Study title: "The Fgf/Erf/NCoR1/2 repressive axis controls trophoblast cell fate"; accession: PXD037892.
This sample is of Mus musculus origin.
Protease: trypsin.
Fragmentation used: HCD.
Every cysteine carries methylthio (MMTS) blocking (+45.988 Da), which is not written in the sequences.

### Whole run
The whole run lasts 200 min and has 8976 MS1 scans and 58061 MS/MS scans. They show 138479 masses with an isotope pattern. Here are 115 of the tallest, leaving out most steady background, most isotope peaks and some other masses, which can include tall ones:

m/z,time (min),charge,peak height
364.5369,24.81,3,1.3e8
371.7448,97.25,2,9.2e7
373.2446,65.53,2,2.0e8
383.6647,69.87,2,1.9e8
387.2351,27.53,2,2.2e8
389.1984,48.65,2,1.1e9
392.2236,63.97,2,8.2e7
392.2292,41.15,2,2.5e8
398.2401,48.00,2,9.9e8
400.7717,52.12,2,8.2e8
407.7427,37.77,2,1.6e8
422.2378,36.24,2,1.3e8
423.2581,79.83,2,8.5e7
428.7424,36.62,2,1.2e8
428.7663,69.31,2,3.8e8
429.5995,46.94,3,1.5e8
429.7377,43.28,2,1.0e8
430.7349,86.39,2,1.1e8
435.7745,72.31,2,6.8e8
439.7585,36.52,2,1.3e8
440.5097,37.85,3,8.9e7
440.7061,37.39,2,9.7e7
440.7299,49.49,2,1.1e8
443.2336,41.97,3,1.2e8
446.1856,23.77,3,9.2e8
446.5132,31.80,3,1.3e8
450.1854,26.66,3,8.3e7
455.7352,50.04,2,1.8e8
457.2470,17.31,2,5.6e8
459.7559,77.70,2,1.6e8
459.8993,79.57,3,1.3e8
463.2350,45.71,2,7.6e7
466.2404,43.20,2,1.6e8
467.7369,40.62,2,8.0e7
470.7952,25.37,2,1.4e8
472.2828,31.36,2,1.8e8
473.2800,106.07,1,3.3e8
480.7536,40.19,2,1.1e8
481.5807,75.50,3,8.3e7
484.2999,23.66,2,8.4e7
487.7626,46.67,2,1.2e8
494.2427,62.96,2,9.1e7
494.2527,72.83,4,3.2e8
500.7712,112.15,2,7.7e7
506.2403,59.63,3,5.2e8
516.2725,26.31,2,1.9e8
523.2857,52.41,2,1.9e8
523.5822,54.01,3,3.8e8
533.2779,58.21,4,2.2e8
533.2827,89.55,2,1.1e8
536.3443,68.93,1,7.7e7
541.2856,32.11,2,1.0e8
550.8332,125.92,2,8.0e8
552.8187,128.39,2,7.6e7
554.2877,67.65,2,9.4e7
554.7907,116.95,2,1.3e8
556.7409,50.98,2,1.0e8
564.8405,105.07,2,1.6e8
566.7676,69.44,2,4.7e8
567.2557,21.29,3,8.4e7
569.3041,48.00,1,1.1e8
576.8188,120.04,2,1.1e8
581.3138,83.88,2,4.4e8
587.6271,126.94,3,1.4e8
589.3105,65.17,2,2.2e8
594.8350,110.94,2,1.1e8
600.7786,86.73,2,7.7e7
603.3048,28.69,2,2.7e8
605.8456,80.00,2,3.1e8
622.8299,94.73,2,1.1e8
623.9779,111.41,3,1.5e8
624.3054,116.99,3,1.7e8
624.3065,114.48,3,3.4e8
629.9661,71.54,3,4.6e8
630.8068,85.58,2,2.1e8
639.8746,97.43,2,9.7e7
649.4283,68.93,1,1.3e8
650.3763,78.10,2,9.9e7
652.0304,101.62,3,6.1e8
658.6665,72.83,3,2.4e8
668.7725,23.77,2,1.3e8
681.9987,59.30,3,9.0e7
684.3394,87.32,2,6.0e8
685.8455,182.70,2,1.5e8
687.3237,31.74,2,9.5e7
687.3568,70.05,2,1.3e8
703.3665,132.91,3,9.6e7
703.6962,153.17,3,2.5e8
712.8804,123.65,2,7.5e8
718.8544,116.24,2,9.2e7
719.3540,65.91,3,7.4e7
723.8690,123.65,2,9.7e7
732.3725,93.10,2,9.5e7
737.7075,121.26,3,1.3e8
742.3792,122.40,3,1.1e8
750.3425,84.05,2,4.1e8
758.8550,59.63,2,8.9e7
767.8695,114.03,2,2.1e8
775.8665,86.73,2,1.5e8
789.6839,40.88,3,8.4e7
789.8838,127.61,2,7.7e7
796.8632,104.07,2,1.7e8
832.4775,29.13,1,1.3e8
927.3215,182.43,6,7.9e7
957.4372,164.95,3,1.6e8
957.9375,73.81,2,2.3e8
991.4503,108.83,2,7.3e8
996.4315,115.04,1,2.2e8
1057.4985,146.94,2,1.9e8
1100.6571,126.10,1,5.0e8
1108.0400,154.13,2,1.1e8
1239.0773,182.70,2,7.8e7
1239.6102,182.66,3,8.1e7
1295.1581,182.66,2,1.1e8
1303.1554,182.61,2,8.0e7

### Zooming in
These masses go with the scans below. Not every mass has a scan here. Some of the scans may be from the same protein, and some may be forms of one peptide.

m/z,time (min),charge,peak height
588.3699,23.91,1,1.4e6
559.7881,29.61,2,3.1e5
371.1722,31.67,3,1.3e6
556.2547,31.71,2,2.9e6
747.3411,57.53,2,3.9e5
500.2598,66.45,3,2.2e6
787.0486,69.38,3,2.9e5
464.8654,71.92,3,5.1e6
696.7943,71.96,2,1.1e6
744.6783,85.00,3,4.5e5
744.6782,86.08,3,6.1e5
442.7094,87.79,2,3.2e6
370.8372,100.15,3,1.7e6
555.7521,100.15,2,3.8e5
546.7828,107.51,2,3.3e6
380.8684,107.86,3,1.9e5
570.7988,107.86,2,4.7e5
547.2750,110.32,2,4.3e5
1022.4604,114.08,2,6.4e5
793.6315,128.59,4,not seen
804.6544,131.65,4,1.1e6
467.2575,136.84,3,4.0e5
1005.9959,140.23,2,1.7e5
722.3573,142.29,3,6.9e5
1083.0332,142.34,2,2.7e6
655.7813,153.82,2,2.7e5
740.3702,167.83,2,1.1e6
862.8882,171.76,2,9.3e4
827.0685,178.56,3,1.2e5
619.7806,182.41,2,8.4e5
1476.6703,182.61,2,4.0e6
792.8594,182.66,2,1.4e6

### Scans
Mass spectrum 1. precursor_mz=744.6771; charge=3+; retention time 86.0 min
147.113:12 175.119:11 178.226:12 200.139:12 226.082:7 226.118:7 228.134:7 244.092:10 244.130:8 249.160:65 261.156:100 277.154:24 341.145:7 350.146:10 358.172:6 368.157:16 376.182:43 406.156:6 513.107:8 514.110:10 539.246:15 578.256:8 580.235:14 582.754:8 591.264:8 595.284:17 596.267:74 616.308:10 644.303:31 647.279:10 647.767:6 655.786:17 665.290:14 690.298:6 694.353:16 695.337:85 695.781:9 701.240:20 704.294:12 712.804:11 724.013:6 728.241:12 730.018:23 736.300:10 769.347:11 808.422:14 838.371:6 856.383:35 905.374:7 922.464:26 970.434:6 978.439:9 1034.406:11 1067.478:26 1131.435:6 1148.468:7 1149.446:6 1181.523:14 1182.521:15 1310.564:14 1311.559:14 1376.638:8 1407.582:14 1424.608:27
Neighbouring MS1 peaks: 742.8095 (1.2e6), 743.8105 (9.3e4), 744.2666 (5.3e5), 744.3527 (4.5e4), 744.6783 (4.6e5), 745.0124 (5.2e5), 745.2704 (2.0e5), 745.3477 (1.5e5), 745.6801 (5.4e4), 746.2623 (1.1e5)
Assignments:
147.11  y1 +K
261.16  y2 +N
376.18  y3 +N[Deamidated]
539.25  y4 +Y
596.27  y5 +G
695.34  y6 +V
808.42  y7 +I
922.46  y8 +N
1376.64  y12
978.44  y17++
277.15  b2 +YL
644.30  b5 +TEH
856.38  b7 +PD
1067.48  b9 +PN
1181.52  b10 +N
591.26  b10++
1310.56  b11 +E
655.79  b11++
1424.61  b12 +N
712.80  b12++
769.35  b13++ +I
244.13  y2-NH3
358.17  y3-H2O
838.37  b7-H2O
582.75  b10-NH3++
647.28  b11-NH3++
1407.58  b12-NH3
704.29  b12-NH3++
249.16  a2
616.31  a5
200.14  NI-CO internal
226.08  NE-H2O internal
228.13  NI internal
244.09  NE internal
350.15  HPD internal
368.16  TEH internal
1182.52  b10 M+1
1311.56  b11 M+1
What it could be:
  YLTEHPDPNNENIVGYN[Deamidated]NK: 0.95

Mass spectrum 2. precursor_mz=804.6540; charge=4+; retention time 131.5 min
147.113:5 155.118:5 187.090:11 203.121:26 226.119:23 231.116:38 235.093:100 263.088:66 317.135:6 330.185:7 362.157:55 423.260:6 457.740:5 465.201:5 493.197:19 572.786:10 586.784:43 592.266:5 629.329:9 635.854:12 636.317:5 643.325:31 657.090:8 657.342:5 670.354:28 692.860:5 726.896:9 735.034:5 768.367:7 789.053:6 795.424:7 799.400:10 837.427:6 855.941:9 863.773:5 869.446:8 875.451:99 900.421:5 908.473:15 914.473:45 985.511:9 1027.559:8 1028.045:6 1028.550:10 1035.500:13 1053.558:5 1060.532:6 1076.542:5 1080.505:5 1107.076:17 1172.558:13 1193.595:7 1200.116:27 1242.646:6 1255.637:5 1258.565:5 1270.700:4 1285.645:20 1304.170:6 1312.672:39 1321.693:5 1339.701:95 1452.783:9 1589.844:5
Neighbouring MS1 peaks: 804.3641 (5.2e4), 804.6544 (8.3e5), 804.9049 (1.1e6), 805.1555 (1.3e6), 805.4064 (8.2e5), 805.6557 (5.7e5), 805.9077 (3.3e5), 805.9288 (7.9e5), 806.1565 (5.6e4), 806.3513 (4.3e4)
Assignments:
147.11  y1 +K
423.26  y3 +YL
914.47  y7
457.74  y7++
1027.56  y8 +L
1242.65  y10 +SQ
1339.70  y11 +P
670.35  y11++
1452.78  y12 +L
726.90  y12++
1589.84  y13 +H
795.42  y13++
1028.05  y17++
1107.08  y19++ +GT
1312.67  y22++ +PQW
875.45  y22+++
908.47  y23+++ +V
263.09  b2 +CI
362.16  b3 +V
493.20  b4 +M
592.27  b5 +V
1321.69  y11-H2O
1255.64  y21-NH3++
1304.17  y22-NH3++
235.09  a2
465.20  a4
203.12  VM-CO internal
226.12  PQ internal
231.12  VM internal
330.19  VMV internal
768.37  PQHEYL internal
1028.55  y17++ M+1
What it could be:
  CIVMVPQWGTHQTVHLPSQLPQHEYLK: 0.99

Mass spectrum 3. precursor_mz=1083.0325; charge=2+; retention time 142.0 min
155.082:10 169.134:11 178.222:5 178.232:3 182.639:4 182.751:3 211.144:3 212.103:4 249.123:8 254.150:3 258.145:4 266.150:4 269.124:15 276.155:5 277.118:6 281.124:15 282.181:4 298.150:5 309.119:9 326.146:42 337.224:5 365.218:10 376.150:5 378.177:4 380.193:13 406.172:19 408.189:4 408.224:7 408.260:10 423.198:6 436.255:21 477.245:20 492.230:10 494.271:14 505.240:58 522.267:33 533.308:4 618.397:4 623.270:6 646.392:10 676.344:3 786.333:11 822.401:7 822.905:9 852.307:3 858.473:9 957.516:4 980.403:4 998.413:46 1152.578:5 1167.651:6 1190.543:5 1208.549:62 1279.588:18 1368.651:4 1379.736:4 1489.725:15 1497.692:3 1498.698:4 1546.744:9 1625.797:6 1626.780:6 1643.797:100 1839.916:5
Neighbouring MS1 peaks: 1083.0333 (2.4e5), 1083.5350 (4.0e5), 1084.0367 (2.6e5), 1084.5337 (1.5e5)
Assignments:
276.16  y2 +EK
492.23  y4 +SE
623.27  y5 +M
786.33  y6 +Y
998.41  y8 +PD
1208.55  y10 +PL
1279.59  y11 +A
1489.73  y13 +PL
1546.74  y14 +G
1643.80  y15 +P
822.40  y15++
1839.92  y17 +PV
155.08  b2 +GP
212.10  b3 +G
326.15  b4 +N
423.20  b5 +P
522.27  b6 +V
676.34  b8 +PG
957.52  b11 +PLA
1167.65  b13 +PL
1379.74  b15 +PD
258.15  y2-H2O
980.40  y8-H2O
1190.54  y10-H2O
1625.80  y15-H2O
1626.78  y15-NH3
309.12  b4-NH3
406.17  b5-NH3
505.24  b6-NH3
298.15  a4
494.27  a6
211.14  PL internal
254.15  VPG internal
269.12  PGN internal
282.18  PLA internal
365.22  PGPL internal
376.15  PDY internal
408.22  NPVP internal
436.26  PGPLA internal
533.31  PGPLAP internal
822.91  y15++ M+1
What it could be:
  GPGNPVPGPLAPLPDYMSEEK: 0.99

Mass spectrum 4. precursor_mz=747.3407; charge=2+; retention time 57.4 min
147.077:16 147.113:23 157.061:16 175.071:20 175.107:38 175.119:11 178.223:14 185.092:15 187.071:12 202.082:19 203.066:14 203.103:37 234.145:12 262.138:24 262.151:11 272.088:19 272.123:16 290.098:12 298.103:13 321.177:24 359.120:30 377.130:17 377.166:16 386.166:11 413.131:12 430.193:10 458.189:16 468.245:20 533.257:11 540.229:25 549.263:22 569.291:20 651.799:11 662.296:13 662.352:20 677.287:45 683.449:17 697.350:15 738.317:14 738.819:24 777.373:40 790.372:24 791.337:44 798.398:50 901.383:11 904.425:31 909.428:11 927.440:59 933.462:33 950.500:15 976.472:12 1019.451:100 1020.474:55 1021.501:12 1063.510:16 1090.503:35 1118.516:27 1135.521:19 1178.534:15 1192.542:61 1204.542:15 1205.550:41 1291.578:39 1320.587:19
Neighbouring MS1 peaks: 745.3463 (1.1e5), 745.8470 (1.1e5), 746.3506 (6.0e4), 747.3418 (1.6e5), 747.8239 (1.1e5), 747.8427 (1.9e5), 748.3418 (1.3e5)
Assignments:
147.11  y1 +K
234.15  y2 +S
321.18  y3 +S
468.25  y4 +F
569.29  y5 +T
697.35  y6 +Q
798.40  y7 +T
927.44  y8 +E
1090.50  y9 +Y
1204.54  y10 +N
1291.58  y11 +S
203.10  b2 +TT
909.43  y8-H2O
185.09  b2-H2O
272.12  b3-H2O
386.17  b4-H2O
175.11  a2
262.14  a3
What it could be:
  TTSNYETQTFSSK: 0.99

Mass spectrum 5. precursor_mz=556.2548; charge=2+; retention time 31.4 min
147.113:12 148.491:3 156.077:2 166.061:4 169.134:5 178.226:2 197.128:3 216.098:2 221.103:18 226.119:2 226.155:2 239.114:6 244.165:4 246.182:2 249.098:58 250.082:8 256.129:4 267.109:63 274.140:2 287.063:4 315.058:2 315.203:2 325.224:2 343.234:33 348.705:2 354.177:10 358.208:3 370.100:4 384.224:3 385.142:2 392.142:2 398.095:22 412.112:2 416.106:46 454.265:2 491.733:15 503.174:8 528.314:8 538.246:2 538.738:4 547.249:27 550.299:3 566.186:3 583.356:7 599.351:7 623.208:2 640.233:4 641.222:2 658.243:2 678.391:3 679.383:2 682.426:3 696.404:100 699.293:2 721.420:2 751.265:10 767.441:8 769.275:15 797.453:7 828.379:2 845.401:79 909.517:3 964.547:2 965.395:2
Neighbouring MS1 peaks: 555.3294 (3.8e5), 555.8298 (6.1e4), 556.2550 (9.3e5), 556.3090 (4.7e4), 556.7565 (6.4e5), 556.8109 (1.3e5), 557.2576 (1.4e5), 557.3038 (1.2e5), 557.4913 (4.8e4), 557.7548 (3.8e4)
Assignments:
147.11  y1 +K
246.18  y2 +V
343.23  y3 +P
528.31  y5 +GQ
599.35  y6 +A
696.40  y7 +P
348.71  y7++
845.40  y8 +C
491.73  y9++ +H
267.11  b2 +EH
416.11  b3 +C
641.22  b6 +PAG
769.28  b7 +Q
385.14  b7++
965.40  b9 +PV
325.22  y3-H2O
454.27  y4-NH3
679.38  y7-NH3
828.38  y8-NH3
249.10  b2-H2O
398.10  b3-H2O
566.19  b5-H2O
623.21  b6-H2O
751.27  b7-H2O
239.11  a2
547.25  precursor-H2O++
169.13  PV-CO internal
197.13  PV internal
226.12  QP internal
287.06  HC internal
354.18  PAGQ internal
550.30  PAGQPV internal
What it could be:
  EHCPAGQPVK: 0.99

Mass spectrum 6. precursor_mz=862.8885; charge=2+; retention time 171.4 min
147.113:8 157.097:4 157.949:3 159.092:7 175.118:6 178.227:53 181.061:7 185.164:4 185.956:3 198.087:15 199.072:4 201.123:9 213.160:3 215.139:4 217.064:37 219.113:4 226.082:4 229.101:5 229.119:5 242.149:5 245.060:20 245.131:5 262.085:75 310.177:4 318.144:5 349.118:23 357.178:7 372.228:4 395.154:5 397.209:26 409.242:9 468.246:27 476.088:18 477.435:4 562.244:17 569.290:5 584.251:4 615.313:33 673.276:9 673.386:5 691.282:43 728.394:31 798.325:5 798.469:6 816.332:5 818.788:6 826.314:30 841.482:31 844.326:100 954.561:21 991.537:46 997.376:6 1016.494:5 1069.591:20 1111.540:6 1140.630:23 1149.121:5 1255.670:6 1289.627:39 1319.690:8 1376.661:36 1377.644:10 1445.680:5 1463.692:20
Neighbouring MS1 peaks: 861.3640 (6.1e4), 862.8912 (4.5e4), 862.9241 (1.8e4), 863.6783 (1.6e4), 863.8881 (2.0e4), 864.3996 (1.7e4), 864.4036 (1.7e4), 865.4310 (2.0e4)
Assignments:
147.11  y1 +K
310.18  y2 +Y
397.21  y3 +S
468.25  y4 +A
615.31  y5 +F
728.39  y6 +L
841.48  y7 +L
954.56  y8 +I
1069.59  y9 +D
1140.63  y10 +A
1289.63  y11 +C
1376.66  y12 +S
1463.69  y13 +S
262.09  b2 +M[Oxidation]N
349.12  b3 +S
997.38  b9
1445.68  y13-H2O
198.09  b2-CH4SO
245.06  b2-NH3
201.12  DI-CO internal
219.11  FA internal
229.12  DI internal
What it could be:
  M[Oxidation]NSSCADILLFASYK: 0.99

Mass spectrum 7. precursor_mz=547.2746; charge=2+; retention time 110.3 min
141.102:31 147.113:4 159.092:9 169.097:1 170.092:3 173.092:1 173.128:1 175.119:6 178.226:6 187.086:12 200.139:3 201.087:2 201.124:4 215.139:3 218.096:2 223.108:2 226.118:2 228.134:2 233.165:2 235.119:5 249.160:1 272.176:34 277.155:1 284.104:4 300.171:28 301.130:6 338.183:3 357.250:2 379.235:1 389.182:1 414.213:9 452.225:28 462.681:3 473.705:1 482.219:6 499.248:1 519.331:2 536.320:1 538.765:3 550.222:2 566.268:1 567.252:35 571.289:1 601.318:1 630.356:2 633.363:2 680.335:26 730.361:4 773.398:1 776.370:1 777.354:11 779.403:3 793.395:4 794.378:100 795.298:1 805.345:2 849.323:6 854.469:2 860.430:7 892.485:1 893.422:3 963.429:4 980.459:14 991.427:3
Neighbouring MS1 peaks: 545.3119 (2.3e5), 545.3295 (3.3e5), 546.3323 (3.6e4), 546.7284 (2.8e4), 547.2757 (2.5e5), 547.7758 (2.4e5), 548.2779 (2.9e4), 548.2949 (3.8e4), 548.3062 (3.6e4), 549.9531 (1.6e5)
Assignments:
175.12  y1 +R
338.18  y2 +Y
452.23  y3 +N
567.25  y4 +N[Deamidated]
680.34  y5 +L
794.38  y6 +N
980.46  y7 +W
300.17  b2 +LW
414.21  b3 +N
550.22  y4-NH3
777.35  y6-NH3
389.18  y6-NH3++
963.43  y7-NH3
482.22  y7-NH3++
272.18  a2
538.77  precursor-NH3++
200.14  NL-CO internal
228.13  NL internal
301.13  WN internal
159.09  imm(W)
What it could be:
  LWNLN[Deamidated]NYR: 0.98

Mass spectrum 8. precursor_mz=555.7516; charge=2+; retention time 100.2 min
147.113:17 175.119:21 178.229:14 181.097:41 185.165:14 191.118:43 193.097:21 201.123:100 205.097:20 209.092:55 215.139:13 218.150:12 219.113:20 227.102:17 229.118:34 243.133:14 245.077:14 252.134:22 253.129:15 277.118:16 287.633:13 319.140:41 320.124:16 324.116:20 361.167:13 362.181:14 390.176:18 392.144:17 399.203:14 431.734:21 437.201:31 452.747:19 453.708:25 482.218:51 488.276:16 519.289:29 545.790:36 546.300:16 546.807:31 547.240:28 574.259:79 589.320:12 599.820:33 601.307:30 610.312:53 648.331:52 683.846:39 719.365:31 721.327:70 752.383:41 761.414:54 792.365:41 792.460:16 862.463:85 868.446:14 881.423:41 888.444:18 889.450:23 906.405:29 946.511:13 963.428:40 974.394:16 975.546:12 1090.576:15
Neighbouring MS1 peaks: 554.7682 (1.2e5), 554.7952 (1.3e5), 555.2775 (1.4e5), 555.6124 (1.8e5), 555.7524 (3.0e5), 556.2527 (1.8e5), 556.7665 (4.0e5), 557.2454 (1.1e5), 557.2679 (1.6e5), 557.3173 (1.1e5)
Assignments:
175.12  y1 +R
324.12  y2 +C
437.20  y3 +L
574.26  y4 +H
287.63  y4++
721.33  y5 +F
361.17  y5++
792.37  y6 +A
906.41  y7 +N
453.71  y7++
963.43  y8 +G
482.22  y8++
205.10  b2 +FG
319.14  b3 +N
390.18  b4 +A
362.18  a4
547.24  precursor-NH3++
What it could be:
  FGNAFHLCR: 0.99

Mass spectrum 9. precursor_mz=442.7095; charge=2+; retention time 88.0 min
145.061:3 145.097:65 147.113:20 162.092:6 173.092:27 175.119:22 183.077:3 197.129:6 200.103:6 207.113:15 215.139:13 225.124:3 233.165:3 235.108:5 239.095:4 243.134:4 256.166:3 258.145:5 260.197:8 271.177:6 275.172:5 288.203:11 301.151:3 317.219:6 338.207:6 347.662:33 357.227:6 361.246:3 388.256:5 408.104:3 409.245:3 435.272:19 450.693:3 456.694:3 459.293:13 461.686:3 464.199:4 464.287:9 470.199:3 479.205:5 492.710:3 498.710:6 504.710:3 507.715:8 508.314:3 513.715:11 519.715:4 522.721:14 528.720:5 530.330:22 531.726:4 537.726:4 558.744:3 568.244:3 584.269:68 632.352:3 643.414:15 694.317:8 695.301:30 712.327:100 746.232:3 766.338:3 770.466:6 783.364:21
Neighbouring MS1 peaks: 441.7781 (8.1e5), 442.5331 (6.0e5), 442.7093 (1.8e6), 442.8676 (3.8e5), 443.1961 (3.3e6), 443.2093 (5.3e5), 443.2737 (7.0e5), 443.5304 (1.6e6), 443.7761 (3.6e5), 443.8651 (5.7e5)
Assignments:
175.12  y1 +R
288.20  y2 +L
435.27  y3 +F
584.27  y4 +C
712.33  y5 +Q
783.36  y6 +A
173.09  b2 +TA
301.15  b3 +Q
271.18  y2-NH3
695.30  y5-NH3
766.34  y6-NH3
145.10  a2
200.10  AQ internal
What it could be:
  TAQCFLR: 0.99
Probable second peptide in the scan: ELLAALQK [z=2] - y1 147.11, b2 243.13, y2 275.17, y3 388.26, y4 459.29, y5 530.33, y6 643.41

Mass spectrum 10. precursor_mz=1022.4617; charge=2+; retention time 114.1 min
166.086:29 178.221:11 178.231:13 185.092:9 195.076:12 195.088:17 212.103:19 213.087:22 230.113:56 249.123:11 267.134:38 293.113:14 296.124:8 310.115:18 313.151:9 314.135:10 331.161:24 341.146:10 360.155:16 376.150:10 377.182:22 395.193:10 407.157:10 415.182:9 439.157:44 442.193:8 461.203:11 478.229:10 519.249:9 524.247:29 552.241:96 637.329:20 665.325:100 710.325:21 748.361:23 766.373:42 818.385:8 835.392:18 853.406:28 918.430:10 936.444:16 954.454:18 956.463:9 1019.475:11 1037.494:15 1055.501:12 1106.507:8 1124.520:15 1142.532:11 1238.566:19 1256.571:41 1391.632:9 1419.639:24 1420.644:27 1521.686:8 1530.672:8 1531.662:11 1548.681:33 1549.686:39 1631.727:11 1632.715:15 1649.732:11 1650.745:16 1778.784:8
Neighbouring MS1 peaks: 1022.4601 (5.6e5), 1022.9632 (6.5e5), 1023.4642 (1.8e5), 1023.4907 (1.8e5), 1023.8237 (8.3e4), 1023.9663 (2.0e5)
Assignments:
166.09  y1 +F
267.13  y2 +T
395.19  y3 +Q
195.09  b2 +HG
310.12  b3 +D
439.16  b4 +E
552.24  b5 +I
665.33  b6 +I
766.37  b7 +T
853.41  b8 +S
954.45  b9 +T
1055.50  b10 +T
1142.53  b11 +S
1256.57  b12 +N
1419.64  b13 +Y
710.33  b13++
1548.68  b14 +E
1649.73  b15 +T
249.12  y2-H2O
377.18  y3-H2O
478.23  y4-H2O
748.36  b7-H2O
835.39  b8-H2O
936.44  b9-H2O
1037.49  b10-H2O
519.25  b10-H2O++
1124.52  b11-H2O
1238.57  b12-H2O
1530.67  b14-H2O
1531.66  b14-NH3
1631.73  b15-H2O
1632.72  b15-NH3
524.25  a5
637.33  a6
212.10  TQ-H2O internal
230.11  TQ internal
293.11  YE internal
313.15  TQT-H2O internal
331.16  TQT internal
407.16  NYE internal
415.18  GDEI internal
1420.64  b13 M+1
1549.69  b14 M+1
1650.75  b15 M+1
What it could be:
  HGDEIITSTTSNYETQTF: 0.99

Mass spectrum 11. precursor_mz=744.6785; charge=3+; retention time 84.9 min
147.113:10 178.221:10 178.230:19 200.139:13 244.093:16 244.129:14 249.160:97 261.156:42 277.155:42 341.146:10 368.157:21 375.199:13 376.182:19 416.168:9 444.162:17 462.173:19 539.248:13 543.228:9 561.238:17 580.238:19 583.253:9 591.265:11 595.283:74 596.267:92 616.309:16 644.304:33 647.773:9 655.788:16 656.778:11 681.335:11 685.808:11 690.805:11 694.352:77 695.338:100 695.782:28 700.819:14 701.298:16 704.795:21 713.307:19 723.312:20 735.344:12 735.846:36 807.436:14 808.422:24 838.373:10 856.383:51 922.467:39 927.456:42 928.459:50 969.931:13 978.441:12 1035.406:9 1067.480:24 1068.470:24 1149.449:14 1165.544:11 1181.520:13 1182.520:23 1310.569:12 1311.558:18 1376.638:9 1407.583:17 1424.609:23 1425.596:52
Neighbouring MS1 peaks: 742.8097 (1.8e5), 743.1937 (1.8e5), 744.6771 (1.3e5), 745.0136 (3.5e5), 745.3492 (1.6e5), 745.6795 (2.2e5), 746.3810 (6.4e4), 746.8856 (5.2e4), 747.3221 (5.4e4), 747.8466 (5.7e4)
Same precursor as scan 1. Recurring here: scan 1's y3, y4, y5, y6, y7, y8, y12 and y17++.
Assignments:
147.11  y1 +K
261.16  y2 +N
376.18  y3 +N[Deamidated]
539.25  y4 +Y
596.27  y5 +G
695.34  y6 +V
808.42  y7 +I
922.47  y8 +N
1165.54  y10 +NE
1376.64  y12 +PN
978.44  y17++
277.16  b2 +YL
644.30  b5 +TEH
856.38  b7 +PD
1067.48  b9 +PN
1181.52  b10 +N
591.27  b10++
1310.57  b11 +E
655.79  b11++
1424.61  b12 +N
244.13  y2-NH3
969.93  y17-NH3++
838.37  b7-H2O
1407.58  b12-NH3
249.16  a2
616.31  a5
244.09  NE internal
368.16  TEH internal
What it could be:
  YLTEHPDPNNENIVGYN[Deamidated]NK: 0.95

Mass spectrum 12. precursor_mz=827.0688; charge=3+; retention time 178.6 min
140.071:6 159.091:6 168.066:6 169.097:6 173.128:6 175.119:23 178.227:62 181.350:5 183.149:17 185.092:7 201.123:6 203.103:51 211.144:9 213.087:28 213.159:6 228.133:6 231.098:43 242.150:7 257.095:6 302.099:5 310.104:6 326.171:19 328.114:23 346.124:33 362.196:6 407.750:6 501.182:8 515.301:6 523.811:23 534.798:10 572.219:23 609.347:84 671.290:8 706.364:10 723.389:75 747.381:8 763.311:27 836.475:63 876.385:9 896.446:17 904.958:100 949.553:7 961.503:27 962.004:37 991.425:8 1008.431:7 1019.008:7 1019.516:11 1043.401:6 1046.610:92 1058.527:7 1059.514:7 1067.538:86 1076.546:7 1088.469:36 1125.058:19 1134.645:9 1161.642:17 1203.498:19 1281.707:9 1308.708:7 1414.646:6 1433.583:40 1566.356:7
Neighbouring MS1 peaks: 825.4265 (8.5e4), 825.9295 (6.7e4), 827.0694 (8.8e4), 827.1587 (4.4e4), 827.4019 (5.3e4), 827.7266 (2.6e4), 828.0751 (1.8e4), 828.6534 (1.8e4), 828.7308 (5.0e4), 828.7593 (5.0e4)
Assignments: -
What it could be: none found

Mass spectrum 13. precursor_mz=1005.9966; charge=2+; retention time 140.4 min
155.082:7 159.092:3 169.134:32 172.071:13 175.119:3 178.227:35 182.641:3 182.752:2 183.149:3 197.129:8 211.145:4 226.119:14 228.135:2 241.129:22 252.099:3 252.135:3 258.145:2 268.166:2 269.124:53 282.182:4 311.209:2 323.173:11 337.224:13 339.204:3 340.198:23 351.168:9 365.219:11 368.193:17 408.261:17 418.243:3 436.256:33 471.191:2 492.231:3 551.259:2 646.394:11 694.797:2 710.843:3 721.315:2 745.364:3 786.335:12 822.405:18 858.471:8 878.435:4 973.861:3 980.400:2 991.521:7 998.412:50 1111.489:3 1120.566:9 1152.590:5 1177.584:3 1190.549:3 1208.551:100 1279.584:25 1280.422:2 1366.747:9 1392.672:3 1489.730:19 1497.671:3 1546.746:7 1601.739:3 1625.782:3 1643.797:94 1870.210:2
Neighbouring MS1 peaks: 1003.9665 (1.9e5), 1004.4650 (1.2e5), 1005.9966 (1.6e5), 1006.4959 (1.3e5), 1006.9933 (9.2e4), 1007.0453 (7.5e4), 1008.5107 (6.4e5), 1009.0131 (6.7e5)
Against scan 3, the neutral mass is about 154.07 Da lighter. The peaks in common include scan 3's y6, y8, y10, y11, y13, y14, y15 and y15++. Moved by the same mass: scan 3's b4 to 172.07 (b2 here), b5 to 269.12 (b3 here), b6 to 368.19 (b4 here).
Assignments:
492.23  y4
786.34  y6 +YM
998.41  y8 +PD
1111.49  y9 +L
1208.55  y10 +P
1279.58  y11 +A
1392.67  y12 +L
1489.73  y13 +P
745.36  y13++
1546.75  y14 +G
1643.80  y15 +P
822.41  y15++
172.07  b2 +GN
269.12  b3 +P
368.19  b4 +V
258.15  y2-H2O
980.40  y8-H2O
1190.55  y10-H2O
1625.78  y15-H2O
252.10  b3-NH3
351.17  b4-NH3
241.13  a3
340.20  a4
155.08  PG internal
169.13  PV-CO internal
183.15  PL-CO internal
197.13  PV internal
211.15  PL internal
252.14  PGP internal
268.17  GPL internal
282.18  PLA internal
339.20  GPLA internal
365.22  PGPL internal
436.26  PGPLA internal
What it could be:
  GNPVPGPLAPLPDYMSEEK: 0.99

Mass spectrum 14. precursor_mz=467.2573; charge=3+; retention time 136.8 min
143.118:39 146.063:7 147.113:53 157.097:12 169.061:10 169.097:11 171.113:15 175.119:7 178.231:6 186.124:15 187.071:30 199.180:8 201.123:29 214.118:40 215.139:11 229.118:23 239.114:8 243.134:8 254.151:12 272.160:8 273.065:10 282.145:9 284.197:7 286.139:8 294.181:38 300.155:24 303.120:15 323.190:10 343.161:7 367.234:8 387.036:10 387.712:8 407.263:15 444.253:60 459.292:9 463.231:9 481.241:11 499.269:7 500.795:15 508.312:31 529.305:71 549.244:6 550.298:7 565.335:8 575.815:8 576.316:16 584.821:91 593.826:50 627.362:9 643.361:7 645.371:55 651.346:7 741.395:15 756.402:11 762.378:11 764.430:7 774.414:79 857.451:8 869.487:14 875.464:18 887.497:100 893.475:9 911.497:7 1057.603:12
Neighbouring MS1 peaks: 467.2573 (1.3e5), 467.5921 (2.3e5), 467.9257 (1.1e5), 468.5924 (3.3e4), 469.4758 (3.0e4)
Assignments:
147.11  y1 +K
294.18  y2 +F
407.26  y3 +L
508.31  y4 +T
645.37  y5 +H
323.19  y5++
774.41  y6 +E
387.71  y6++
887.50  y7 +L
444.25  y7++
500.80  y8++ +I
1057.60  y9 +G
529.31  y9++
593.83  y10++ +E
643.36  y11++ +V
214.12  b3 +GGV
343.16  b4 +E
627.36  y5-H2O
756.40  y6-H2O
869.49  y7-H2O
584.82  y10-H2O++
186.12  a3
143.12  GI-CO internal
157.10  GV internal
169.06  EG-H2O internal
171.11  GI internal
187.07  EG internal
201.12  VE-CO internal
215.14  TL internal
229.12  VE internal
239.11  HT internal
243.13  LE internal
282.15  EGI-H2O internal
284.20  GIL internal
286.14  GVE internal
300.16  EGI internal
481.24  LEHT internal
499.27  HTLF internal
What it could be:
  GGVEGILEHTLFK: 0.99

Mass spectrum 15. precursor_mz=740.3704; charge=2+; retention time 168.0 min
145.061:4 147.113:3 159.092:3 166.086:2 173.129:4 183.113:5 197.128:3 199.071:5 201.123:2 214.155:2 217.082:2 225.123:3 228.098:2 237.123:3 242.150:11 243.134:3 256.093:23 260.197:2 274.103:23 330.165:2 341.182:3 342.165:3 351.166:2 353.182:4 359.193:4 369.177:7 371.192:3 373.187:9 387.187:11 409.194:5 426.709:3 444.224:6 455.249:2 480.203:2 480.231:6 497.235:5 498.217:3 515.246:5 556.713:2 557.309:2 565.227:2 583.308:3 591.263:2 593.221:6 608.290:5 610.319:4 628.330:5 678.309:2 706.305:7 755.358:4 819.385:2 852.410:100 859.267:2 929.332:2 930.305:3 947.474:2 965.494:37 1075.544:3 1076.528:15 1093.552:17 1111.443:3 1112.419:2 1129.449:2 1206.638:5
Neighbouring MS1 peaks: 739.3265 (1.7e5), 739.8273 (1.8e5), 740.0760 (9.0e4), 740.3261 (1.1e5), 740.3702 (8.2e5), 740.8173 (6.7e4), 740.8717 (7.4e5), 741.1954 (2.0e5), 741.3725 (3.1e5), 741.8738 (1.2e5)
Assignments:
147.11  y1 +K
260.20  y2 +L
409.19  y3 +C
480.23  y4 +A
608.29  y5 +Q
755.36  y6 +F
852.41  y7 +P
426.71  y7++
965.49  y8 +L
1093.55  y9 +Q
1206.64  y10 +L
145.06  b2 +GS
274.10  b3 +E
387.19  b4 +L
515.25  b5 +Q
628.33  b6 +L
591.26  y5-NH3
1076.53  y9-NH3
256.09  b3-H2O
369.18  b4-H2O
497.24  b5-H2O
498.22  b5-NH3
610.32  b6-H2O
359.19  a4
199.07  SE-H2O internal
214.16  LQ-CO internal
217.08  SE internal
225.12  EL-H2O internal
242.15  LQ internal
243.13  EL internal
330.17  SEL internal
353.18  ELQ-H2O internal
371.19  ELQ internal
373.19  PFQ internal
444.22  PFQA internal
593.22  PFQAC internal
706.31  PFQACL internal
What it could be:
  GSELQLPFQACLK: 0.99

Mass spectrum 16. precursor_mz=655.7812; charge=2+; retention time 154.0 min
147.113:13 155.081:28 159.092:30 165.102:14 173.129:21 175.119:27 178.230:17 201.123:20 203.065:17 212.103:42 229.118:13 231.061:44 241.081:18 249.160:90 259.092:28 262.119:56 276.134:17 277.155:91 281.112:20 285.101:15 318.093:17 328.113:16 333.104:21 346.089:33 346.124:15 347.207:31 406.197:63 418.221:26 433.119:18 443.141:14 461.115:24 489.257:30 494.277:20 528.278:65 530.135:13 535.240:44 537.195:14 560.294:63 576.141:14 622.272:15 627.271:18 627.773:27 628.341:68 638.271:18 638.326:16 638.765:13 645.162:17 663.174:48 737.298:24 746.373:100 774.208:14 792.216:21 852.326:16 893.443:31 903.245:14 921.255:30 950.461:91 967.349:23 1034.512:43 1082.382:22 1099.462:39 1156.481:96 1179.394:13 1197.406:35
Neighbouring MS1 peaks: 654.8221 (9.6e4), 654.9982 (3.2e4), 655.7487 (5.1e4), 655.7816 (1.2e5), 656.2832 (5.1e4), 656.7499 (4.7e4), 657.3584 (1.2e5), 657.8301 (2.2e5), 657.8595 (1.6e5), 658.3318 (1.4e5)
Assignments:
175.12  y1 +R
418.22  y3 +GW
489.26  y4 +A
560.29  y5 +A
746.37  y6 +W
893.44  y7 +F
950.46  y8 +G
1099.46  y9 +C
1156.48  y10 +G
627.27  y11++ +P
155.08  b2 +GP
212.10  b3 +G
159.09  imm(W)
What it could be:
  GPGCGFWAAGWR: 0.99

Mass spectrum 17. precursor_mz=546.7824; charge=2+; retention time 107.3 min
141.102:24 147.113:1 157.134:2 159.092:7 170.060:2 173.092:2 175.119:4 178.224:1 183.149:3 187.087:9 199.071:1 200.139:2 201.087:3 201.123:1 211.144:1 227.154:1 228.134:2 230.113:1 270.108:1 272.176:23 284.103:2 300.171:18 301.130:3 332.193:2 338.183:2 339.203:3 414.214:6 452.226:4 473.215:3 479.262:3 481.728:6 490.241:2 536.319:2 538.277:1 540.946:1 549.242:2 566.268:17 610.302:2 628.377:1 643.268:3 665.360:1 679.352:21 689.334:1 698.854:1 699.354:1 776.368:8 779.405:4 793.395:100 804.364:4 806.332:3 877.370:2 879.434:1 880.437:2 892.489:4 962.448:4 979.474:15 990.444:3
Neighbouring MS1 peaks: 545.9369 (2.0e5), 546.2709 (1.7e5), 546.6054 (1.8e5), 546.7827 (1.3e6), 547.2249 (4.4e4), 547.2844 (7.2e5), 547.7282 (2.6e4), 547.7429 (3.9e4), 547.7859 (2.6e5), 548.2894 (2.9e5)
Compared with scan 7, this peptide measures about 0.98 Da lighter. Shared peaks include that scan's b2, b3, y1, y2 and y3. Shifted by that mass: scan 7's y4 to 566.27, y5 to 679.35, y6 to 793.40, y7 to 979.47.
Assignments:
175.12  y1 +R
338.18  y2 +Y
452.23  y3 +N
566.27  y4 +N
679.35  y5 +L
793.40  y6 +N
979.47  y7 +W
490.24  y7++
300.17  b2 +LW
414.21  b3 +N
549.24  y4-NH3
776.37  y6-NH3
962.45  y7-NH3
481.73  y7-NH3++
272.18  a2
200.14  NL-CO internal
228.13  NL internal
301.13  WN internal
159.09  imm(W)
What it could be:
  LWNLNNYR: 0.99

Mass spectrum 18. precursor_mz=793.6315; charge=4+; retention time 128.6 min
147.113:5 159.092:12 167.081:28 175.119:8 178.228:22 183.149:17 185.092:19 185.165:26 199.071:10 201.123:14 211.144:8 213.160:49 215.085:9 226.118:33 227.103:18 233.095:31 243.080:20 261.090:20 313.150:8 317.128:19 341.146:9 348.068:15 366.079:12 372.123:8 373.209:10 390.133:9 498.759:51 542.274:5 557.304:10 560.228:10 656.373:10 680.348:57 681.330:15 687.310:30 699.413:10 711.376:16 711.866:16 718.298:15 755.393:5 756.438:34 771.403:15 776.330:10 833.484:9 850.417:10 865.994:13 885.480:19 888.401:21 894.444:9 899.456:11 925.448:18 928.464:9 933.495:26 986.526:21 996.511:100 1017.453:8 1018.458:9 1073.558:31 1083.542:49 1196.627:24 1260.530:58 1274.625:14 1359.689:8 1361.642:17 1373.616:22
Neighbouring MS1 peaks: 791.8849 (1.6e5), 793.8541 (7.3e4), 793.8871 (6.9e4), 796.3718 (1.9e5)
Assignments:
147.11  y1 +K
557.30  y5
656.37  y6 +V
771.40  y7 +D
899.46  y8 +Q
996.51  y9 +P
498.76  y9++
1083.54  y10 +S
542.27  y10++
1196.63  y11 +L
711.87  y13++ +PQ[Deamidated]
925.45  y17++
261.09  b2 +EM
390.13  b3 +E
201.12  y2-NH3
243.08  b2-H2O
372.12  b3-H2O
233.10  a2
313.15  SPQ internal
341.15  PNE internal
159.09  imm(W)
What it could be:
  EMEPLGWIHTQPNESPQ[Deamidated]LSPQDVTTHAK: 0.45
  EMEPLGWIHTQPN[Deamidated]ESPQLSPQDVTTHAK: 0.40

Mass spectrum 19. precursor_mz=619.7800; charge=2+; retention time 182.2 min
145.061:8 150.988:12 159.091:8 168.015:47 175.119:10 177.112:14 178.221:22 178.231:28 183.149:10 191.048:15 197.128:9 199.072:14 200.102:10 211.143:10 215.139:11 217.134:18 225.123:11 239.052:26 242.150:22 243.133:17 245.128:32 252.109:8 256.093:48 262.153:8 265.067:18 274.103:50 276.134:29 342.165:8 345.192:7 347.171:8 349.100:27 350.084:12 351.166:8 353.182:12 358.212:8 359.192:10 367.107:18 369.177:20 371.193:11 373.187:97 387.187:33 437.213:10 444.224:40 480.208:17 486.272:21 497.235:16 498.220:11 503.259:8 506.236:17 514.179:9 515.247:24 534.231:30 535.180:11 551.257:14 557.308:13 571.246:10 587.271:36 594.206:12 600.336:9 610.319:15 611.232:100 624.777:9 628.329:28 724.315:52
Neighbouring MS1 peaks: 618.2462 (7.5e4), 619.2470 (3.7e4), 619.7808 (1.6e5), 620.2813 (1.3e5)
Relative to scan 15, this peptide measures about 241.18 Da lighter. Recurring here: that scan's b2, b3, b4, b5 and b6. Shifted by that mass: scan 15's y3 to 168.02 (y1 here), y4 to 239.05 (y2 here), y5 to 367.11 (y3 here), y6 to 514.18 (y4 here), y7 to 611.23 (y5 here).
Assignments:
168.02  y1 +C
239.05  y2 +A
367.11  y3 +Q
514.18  y4 +F
611.23  y5 +P
724.32  y6 +L
145.06  b2 +GS
274.10  b3 +E
387.19  b4 +L
515.25  b5 +Q
628.33  b6 +L
349.10  y3-H2O
350.08  y3-NH3
594.21  y5-NH3
256.09  b3-H2O
369.18  b4-H2O
497.24  b5-H2O
498.22  b5-NH3
610.32  b6-H2O
359.19  a4
600.34  a6
183.15  LP-CO internal
200.10  QA internal
211.14  LP internal
215.14  EL-CO internal
217.13  PF-CO internal
225.12  EL-H2O internal
242.15  LQ internal
243.13  EL internal
245.13  PF internal
276.13  FQ internal
347.17  FQA internal
353.18  ELQ-H2O internal
358.21  LPF internal
371.19  ELQ internal
373.19  PFQ internal
444.22  PFQA internal
486.27  QLPF internal
What it could be:
  GSELQLPFQAC: 0.99

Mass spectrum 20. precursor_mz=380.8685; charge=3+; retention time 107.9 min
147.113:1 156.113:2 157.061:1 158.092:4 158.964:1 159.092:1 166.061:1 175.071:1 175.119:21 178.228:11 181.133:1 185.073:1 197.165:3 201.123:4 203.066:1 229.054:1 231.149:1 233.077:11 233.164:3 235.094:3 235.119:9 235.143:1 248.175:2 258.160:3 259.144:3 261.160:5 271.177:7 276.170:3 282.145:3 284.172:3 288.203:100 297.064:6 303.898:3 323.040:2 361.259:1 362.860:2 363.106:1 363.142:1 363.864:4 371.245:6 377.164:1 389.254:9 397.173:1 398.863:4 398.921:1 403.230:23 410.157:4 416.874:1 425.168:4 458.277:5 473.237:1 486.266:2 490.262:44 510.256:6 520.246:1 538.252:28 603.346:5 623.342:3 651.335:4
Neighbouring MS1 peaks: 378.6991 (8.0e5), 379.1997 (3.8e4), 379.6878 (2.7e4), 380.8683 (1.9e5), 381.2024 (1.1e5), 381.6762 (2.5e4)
Assignments:
175.12  y1 +R
288.20  y2 +L
403.23  y3 +D
490.26  y4 +S
603.35  y5 +I
276.17  b2 +KF
389.25  b3 +I
538.25  b4 +C
651.34  b5 +I
158.09  y1-NH3
271.18  y2-NH3
473.24  y4-NH3
258.16  b2-H2O
259.14  b2-NH3
371.25  b3-H2O
520.25  b4-H2O
248.18  a2
361.26  a3
510.26  a4
623.34  a5
175.07  SD-CO internal
201.12  IS internal
203.07  SD internal
233.16  FI-CO internal
261.16  FI internal
410.16  FIC internal
What it could be:
  KFICISDLR: 0.99

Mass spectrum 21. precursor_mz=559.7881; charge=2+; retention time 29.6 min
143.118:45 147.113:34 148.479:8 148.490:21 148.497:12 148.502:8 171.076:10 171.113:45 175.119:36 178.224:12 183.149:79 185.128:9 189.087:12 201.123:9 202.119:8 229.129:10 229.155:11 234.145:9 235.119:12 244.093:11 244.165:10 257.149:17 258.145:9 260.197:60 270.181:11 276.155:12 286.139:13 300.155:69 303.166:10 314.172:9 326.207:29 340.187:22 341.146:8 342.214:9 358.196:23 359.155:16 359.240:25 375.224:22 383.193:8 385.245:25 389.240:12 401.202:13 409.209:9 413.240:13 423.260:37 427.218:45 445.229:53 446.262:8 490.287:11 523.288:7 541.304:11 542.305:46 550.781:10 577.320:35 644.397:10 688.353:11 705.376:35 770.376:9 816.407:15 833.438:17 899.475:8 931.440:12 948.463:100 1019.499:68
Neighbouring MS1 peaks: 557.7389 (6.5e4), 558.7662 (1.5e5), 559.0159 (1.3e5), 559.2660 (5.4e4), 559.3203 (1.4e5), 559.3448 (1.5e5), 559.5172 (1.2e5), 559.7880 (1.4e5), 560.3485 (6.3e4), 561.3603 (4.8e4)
Assignments:
147.11  y1 +K
276.16  y2 +E
389.24  y3 +L
490.29  y4 +T
577.32  y5 +S
705.38  y6 +Q
833.44  y7 +Q
948.46  y8 +D
1019.50  y9 +A
171.11  b2 +VA
286.14  b3 +D
688.35  y6-NH3
816.41  y7-NH3
931.44  y8-NH3
143.12  a2
258.15  a3
550.78  precursor-H2O++
What it could be:
  VADQQSTLEK: 0.99

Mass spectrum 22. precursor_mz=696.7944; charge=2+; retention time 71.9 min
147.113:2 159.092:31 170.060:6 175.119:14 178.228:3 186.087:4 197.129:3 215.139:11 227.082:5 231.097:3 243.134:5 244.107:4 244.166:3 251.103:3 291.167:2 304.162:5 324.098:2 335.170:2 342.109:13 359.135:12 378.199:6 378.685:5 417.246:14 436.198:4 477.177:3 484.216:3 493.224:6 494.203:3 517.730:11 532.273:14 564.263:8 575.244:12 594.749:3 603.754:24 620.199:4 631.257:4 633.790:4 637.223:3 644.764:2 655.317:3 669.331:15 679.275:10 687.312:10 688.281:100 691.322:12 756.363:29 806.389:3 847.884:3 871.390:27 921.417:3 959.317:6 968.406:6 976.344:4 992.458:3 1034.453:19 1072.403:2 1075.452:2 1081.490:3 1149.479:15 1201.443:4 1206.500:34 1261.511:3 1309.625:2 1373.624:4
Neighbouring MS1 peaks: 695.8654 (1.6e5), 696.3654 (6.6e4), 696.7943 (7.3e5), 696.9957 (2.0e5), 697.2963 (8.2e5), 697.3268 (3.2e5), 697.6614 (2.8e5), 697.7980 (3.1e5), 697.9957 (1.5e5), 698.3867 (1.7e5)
Assignments:
175.12  y1 +R
304.16  y2 +E
417.25  y3 +I
532.27  y4 +D
669.33  y5 +H
335.17  y5++
756.36  y6 +S
378.69  y6++
871.39  y7 +D
436.20  y7++
1034.45  y8 +Y
517.73  y8++
1149.48  y9 +D
575.24  y9++
1206.50  y10 +G
603.75  y10++
244.11  b2 +WG
359.14  b3 +D
637.22  b5 +YD
976.34  b8 +SHD
594.75  y10-H2O++
688.28  precursor-NH3++
215.14  IE-CO internal
243.13  IE internal
159.09  imm(W)
What it could be:
  WGDYDSHDIER: 0.99

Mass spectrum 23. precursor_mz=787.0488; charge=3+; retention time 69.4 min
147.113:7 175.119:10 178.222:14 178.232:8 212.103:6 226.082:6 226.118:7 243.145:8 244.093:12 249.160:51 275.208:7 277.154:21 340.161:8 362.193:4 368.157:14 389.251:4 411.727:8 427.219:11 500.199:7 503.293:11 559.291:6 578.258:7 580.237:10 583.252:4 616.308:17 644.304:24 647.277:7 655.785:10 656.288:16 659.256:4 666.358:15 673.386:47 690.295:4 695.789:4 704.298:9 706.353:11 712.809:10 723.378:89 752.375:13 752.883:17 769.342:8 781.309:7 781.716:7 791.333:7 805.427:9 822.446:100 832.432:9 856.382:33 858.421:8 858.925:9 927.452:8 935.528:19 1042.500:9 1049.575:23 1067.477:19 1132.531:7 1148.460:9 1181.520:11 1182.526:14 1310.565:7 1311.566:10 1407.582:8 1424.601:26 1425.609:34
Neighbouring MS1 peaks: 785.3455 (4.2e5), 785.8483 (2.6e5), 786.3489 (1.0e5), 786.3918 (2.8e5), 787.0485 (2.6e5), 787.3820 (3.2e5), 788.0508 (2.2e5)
Against scan 11, this peptide measures about 127.11 Da heavier. Recurring here: scan 11's b5, b7, b9, b10, b11, b11++, b12 and y1. Moved by the same mass: scan 11's y3 to 503.29 (y4 here), y4 to 666.36 (y5 here), y5 to 723.38 (y6 here), y6 to 822.45 (y7 here), y7 to 935.53 (y8 here).
Assignments:
147.11  y1 +K
275.21  y2 +K
389.25  y3 +N
503.29  y4 +N
666.36  y5 +Y
723.38  y6 +G
362.19  y6++
822.45  y7 +V
411.73  y7++
935.53  y8 +I
1049.58  y9 +N
752.38  y13++
858.42  y15++ +PD
277.15  b2 +YL
644.30  b5 +TEH
856.38  b7 +PD
1067.48  b9 +PN
1181.52  b10 +N
1310.57  b11 +E
655.79  b11++
1424.60  b12 +N
712.81  b12++
769.34  b13++ +I
706.35  y6-NH3
805.43  y7-NH3
647.28  b11-NH3++
1407.58  b12-NH3
704.30  b12-NH3++
249.16  a2
616.31  a5
212.10  PN internal
226.08  NE-H2O internal
243.15  NK internal
244.09  NE internal
368.16  TEH internal
656.29  b11++ M+1
752.88  y13++ M+1
858.93  y15++ M+1
1182.53  b10 M+1
1311.57  b11 M+1
1425.61  b12 M+1
What it could be:
  YLTEHPDPNNENIVGYNNKK: 0.99

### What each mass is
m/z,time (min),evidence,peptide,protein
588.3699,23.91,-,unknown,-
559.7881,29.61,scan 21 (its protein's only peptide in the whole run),VADQQSTLEK,Dgcr6 (rests on one peptide)
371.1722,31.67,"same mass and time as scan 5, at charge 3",EHCPAGQPVK,Prpf8
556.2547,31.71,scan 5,EHCPAGQPVK,Prpf8
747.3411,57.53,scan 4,TTSNYETQTFSSK,Prpf8
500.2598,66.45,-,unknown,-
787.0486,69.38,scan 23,YLTEHPDPNNENIVGYNNKK,Prpf8
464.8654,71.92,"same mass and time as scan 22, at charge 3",WGDYDSHDIER,Prpf8
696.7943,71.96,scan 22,WGDYDSHDIER,Prpf8
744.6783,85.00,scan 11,YLTEHPDPNNENIVGYN[Deamidated]NK,Prpf8
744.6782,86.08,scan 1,YLTEHPDPNNENIVGYN[Deamidated]NK,Prpf8
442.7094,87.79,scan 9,TAQCFLR,Prpf8
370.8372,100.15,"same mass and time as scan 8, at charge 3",FGNAFHLCR,Prpf8
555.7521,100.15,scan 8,FGNAFHLCR,Prpf8
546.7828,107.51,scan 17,LWNLNNYR,Prpf8
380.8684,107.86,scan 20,KFICISDLR,Prpf8
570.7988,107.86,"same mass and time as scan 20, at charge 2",KFICISDLR,Prpf8
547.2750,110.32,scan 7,LWNLN[Deamidated]NYR,Prpf8
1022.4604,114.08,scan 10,HGDEIITSTTSNYETQTF,Prpf8
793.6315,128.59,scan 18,EMEPLGWIHTQPNESPQ[Deamidated]LSPQDVTTHAK (site uncertain),Prpf8
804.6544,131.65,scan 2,CIVMVPQWGTHQTVHLPSQLPQHEYLK,Prpf8
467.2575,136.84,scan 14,GGVEGILEHTLFK,Prpf8
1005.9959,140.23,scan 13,GNPVPGPLAPLPDYMSEEK,Prpf8
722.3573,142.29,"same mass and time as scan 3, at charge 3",GPGNPVPGPLAPLPDYMSEEK,Prpf8
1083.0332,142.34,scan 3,GPGNPVPGPLAPLPDYMSEEK,Prpf8
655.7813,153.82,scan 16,GPGCGFWAAGWR,Prpf8
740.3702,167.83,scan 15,GSELQLPFQACLK,Prpf8
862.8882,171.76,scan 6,M[Oxidation]NSSCADILLFASYK,Prpf8
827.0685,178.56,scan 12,unknown,-
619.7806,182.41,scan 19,GSELQLPFQAC,Prpf8
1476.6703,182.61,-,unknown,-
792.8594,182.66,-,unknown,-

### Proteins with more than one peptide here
- Scans 1, 2, 3, 4, 5, 6, 7, 8, 9, 10, 11, 13, 14, 15, 16, 17, 18, 19, 20, 22 and 23: 19 peptides of Pre-mRNA-processing-splicing factor 8 (Prpf8, Q99PV0). These scans cover residues 9-29, 433-442, 540-548, 624-635, 1113-1132, 1225-1231, 1464-1471, 1479-1491, 1622-1636, 1668-1678, 1886-1898, 2050-2070, 2113-2121 and 2144-2198 of its 2335 residues.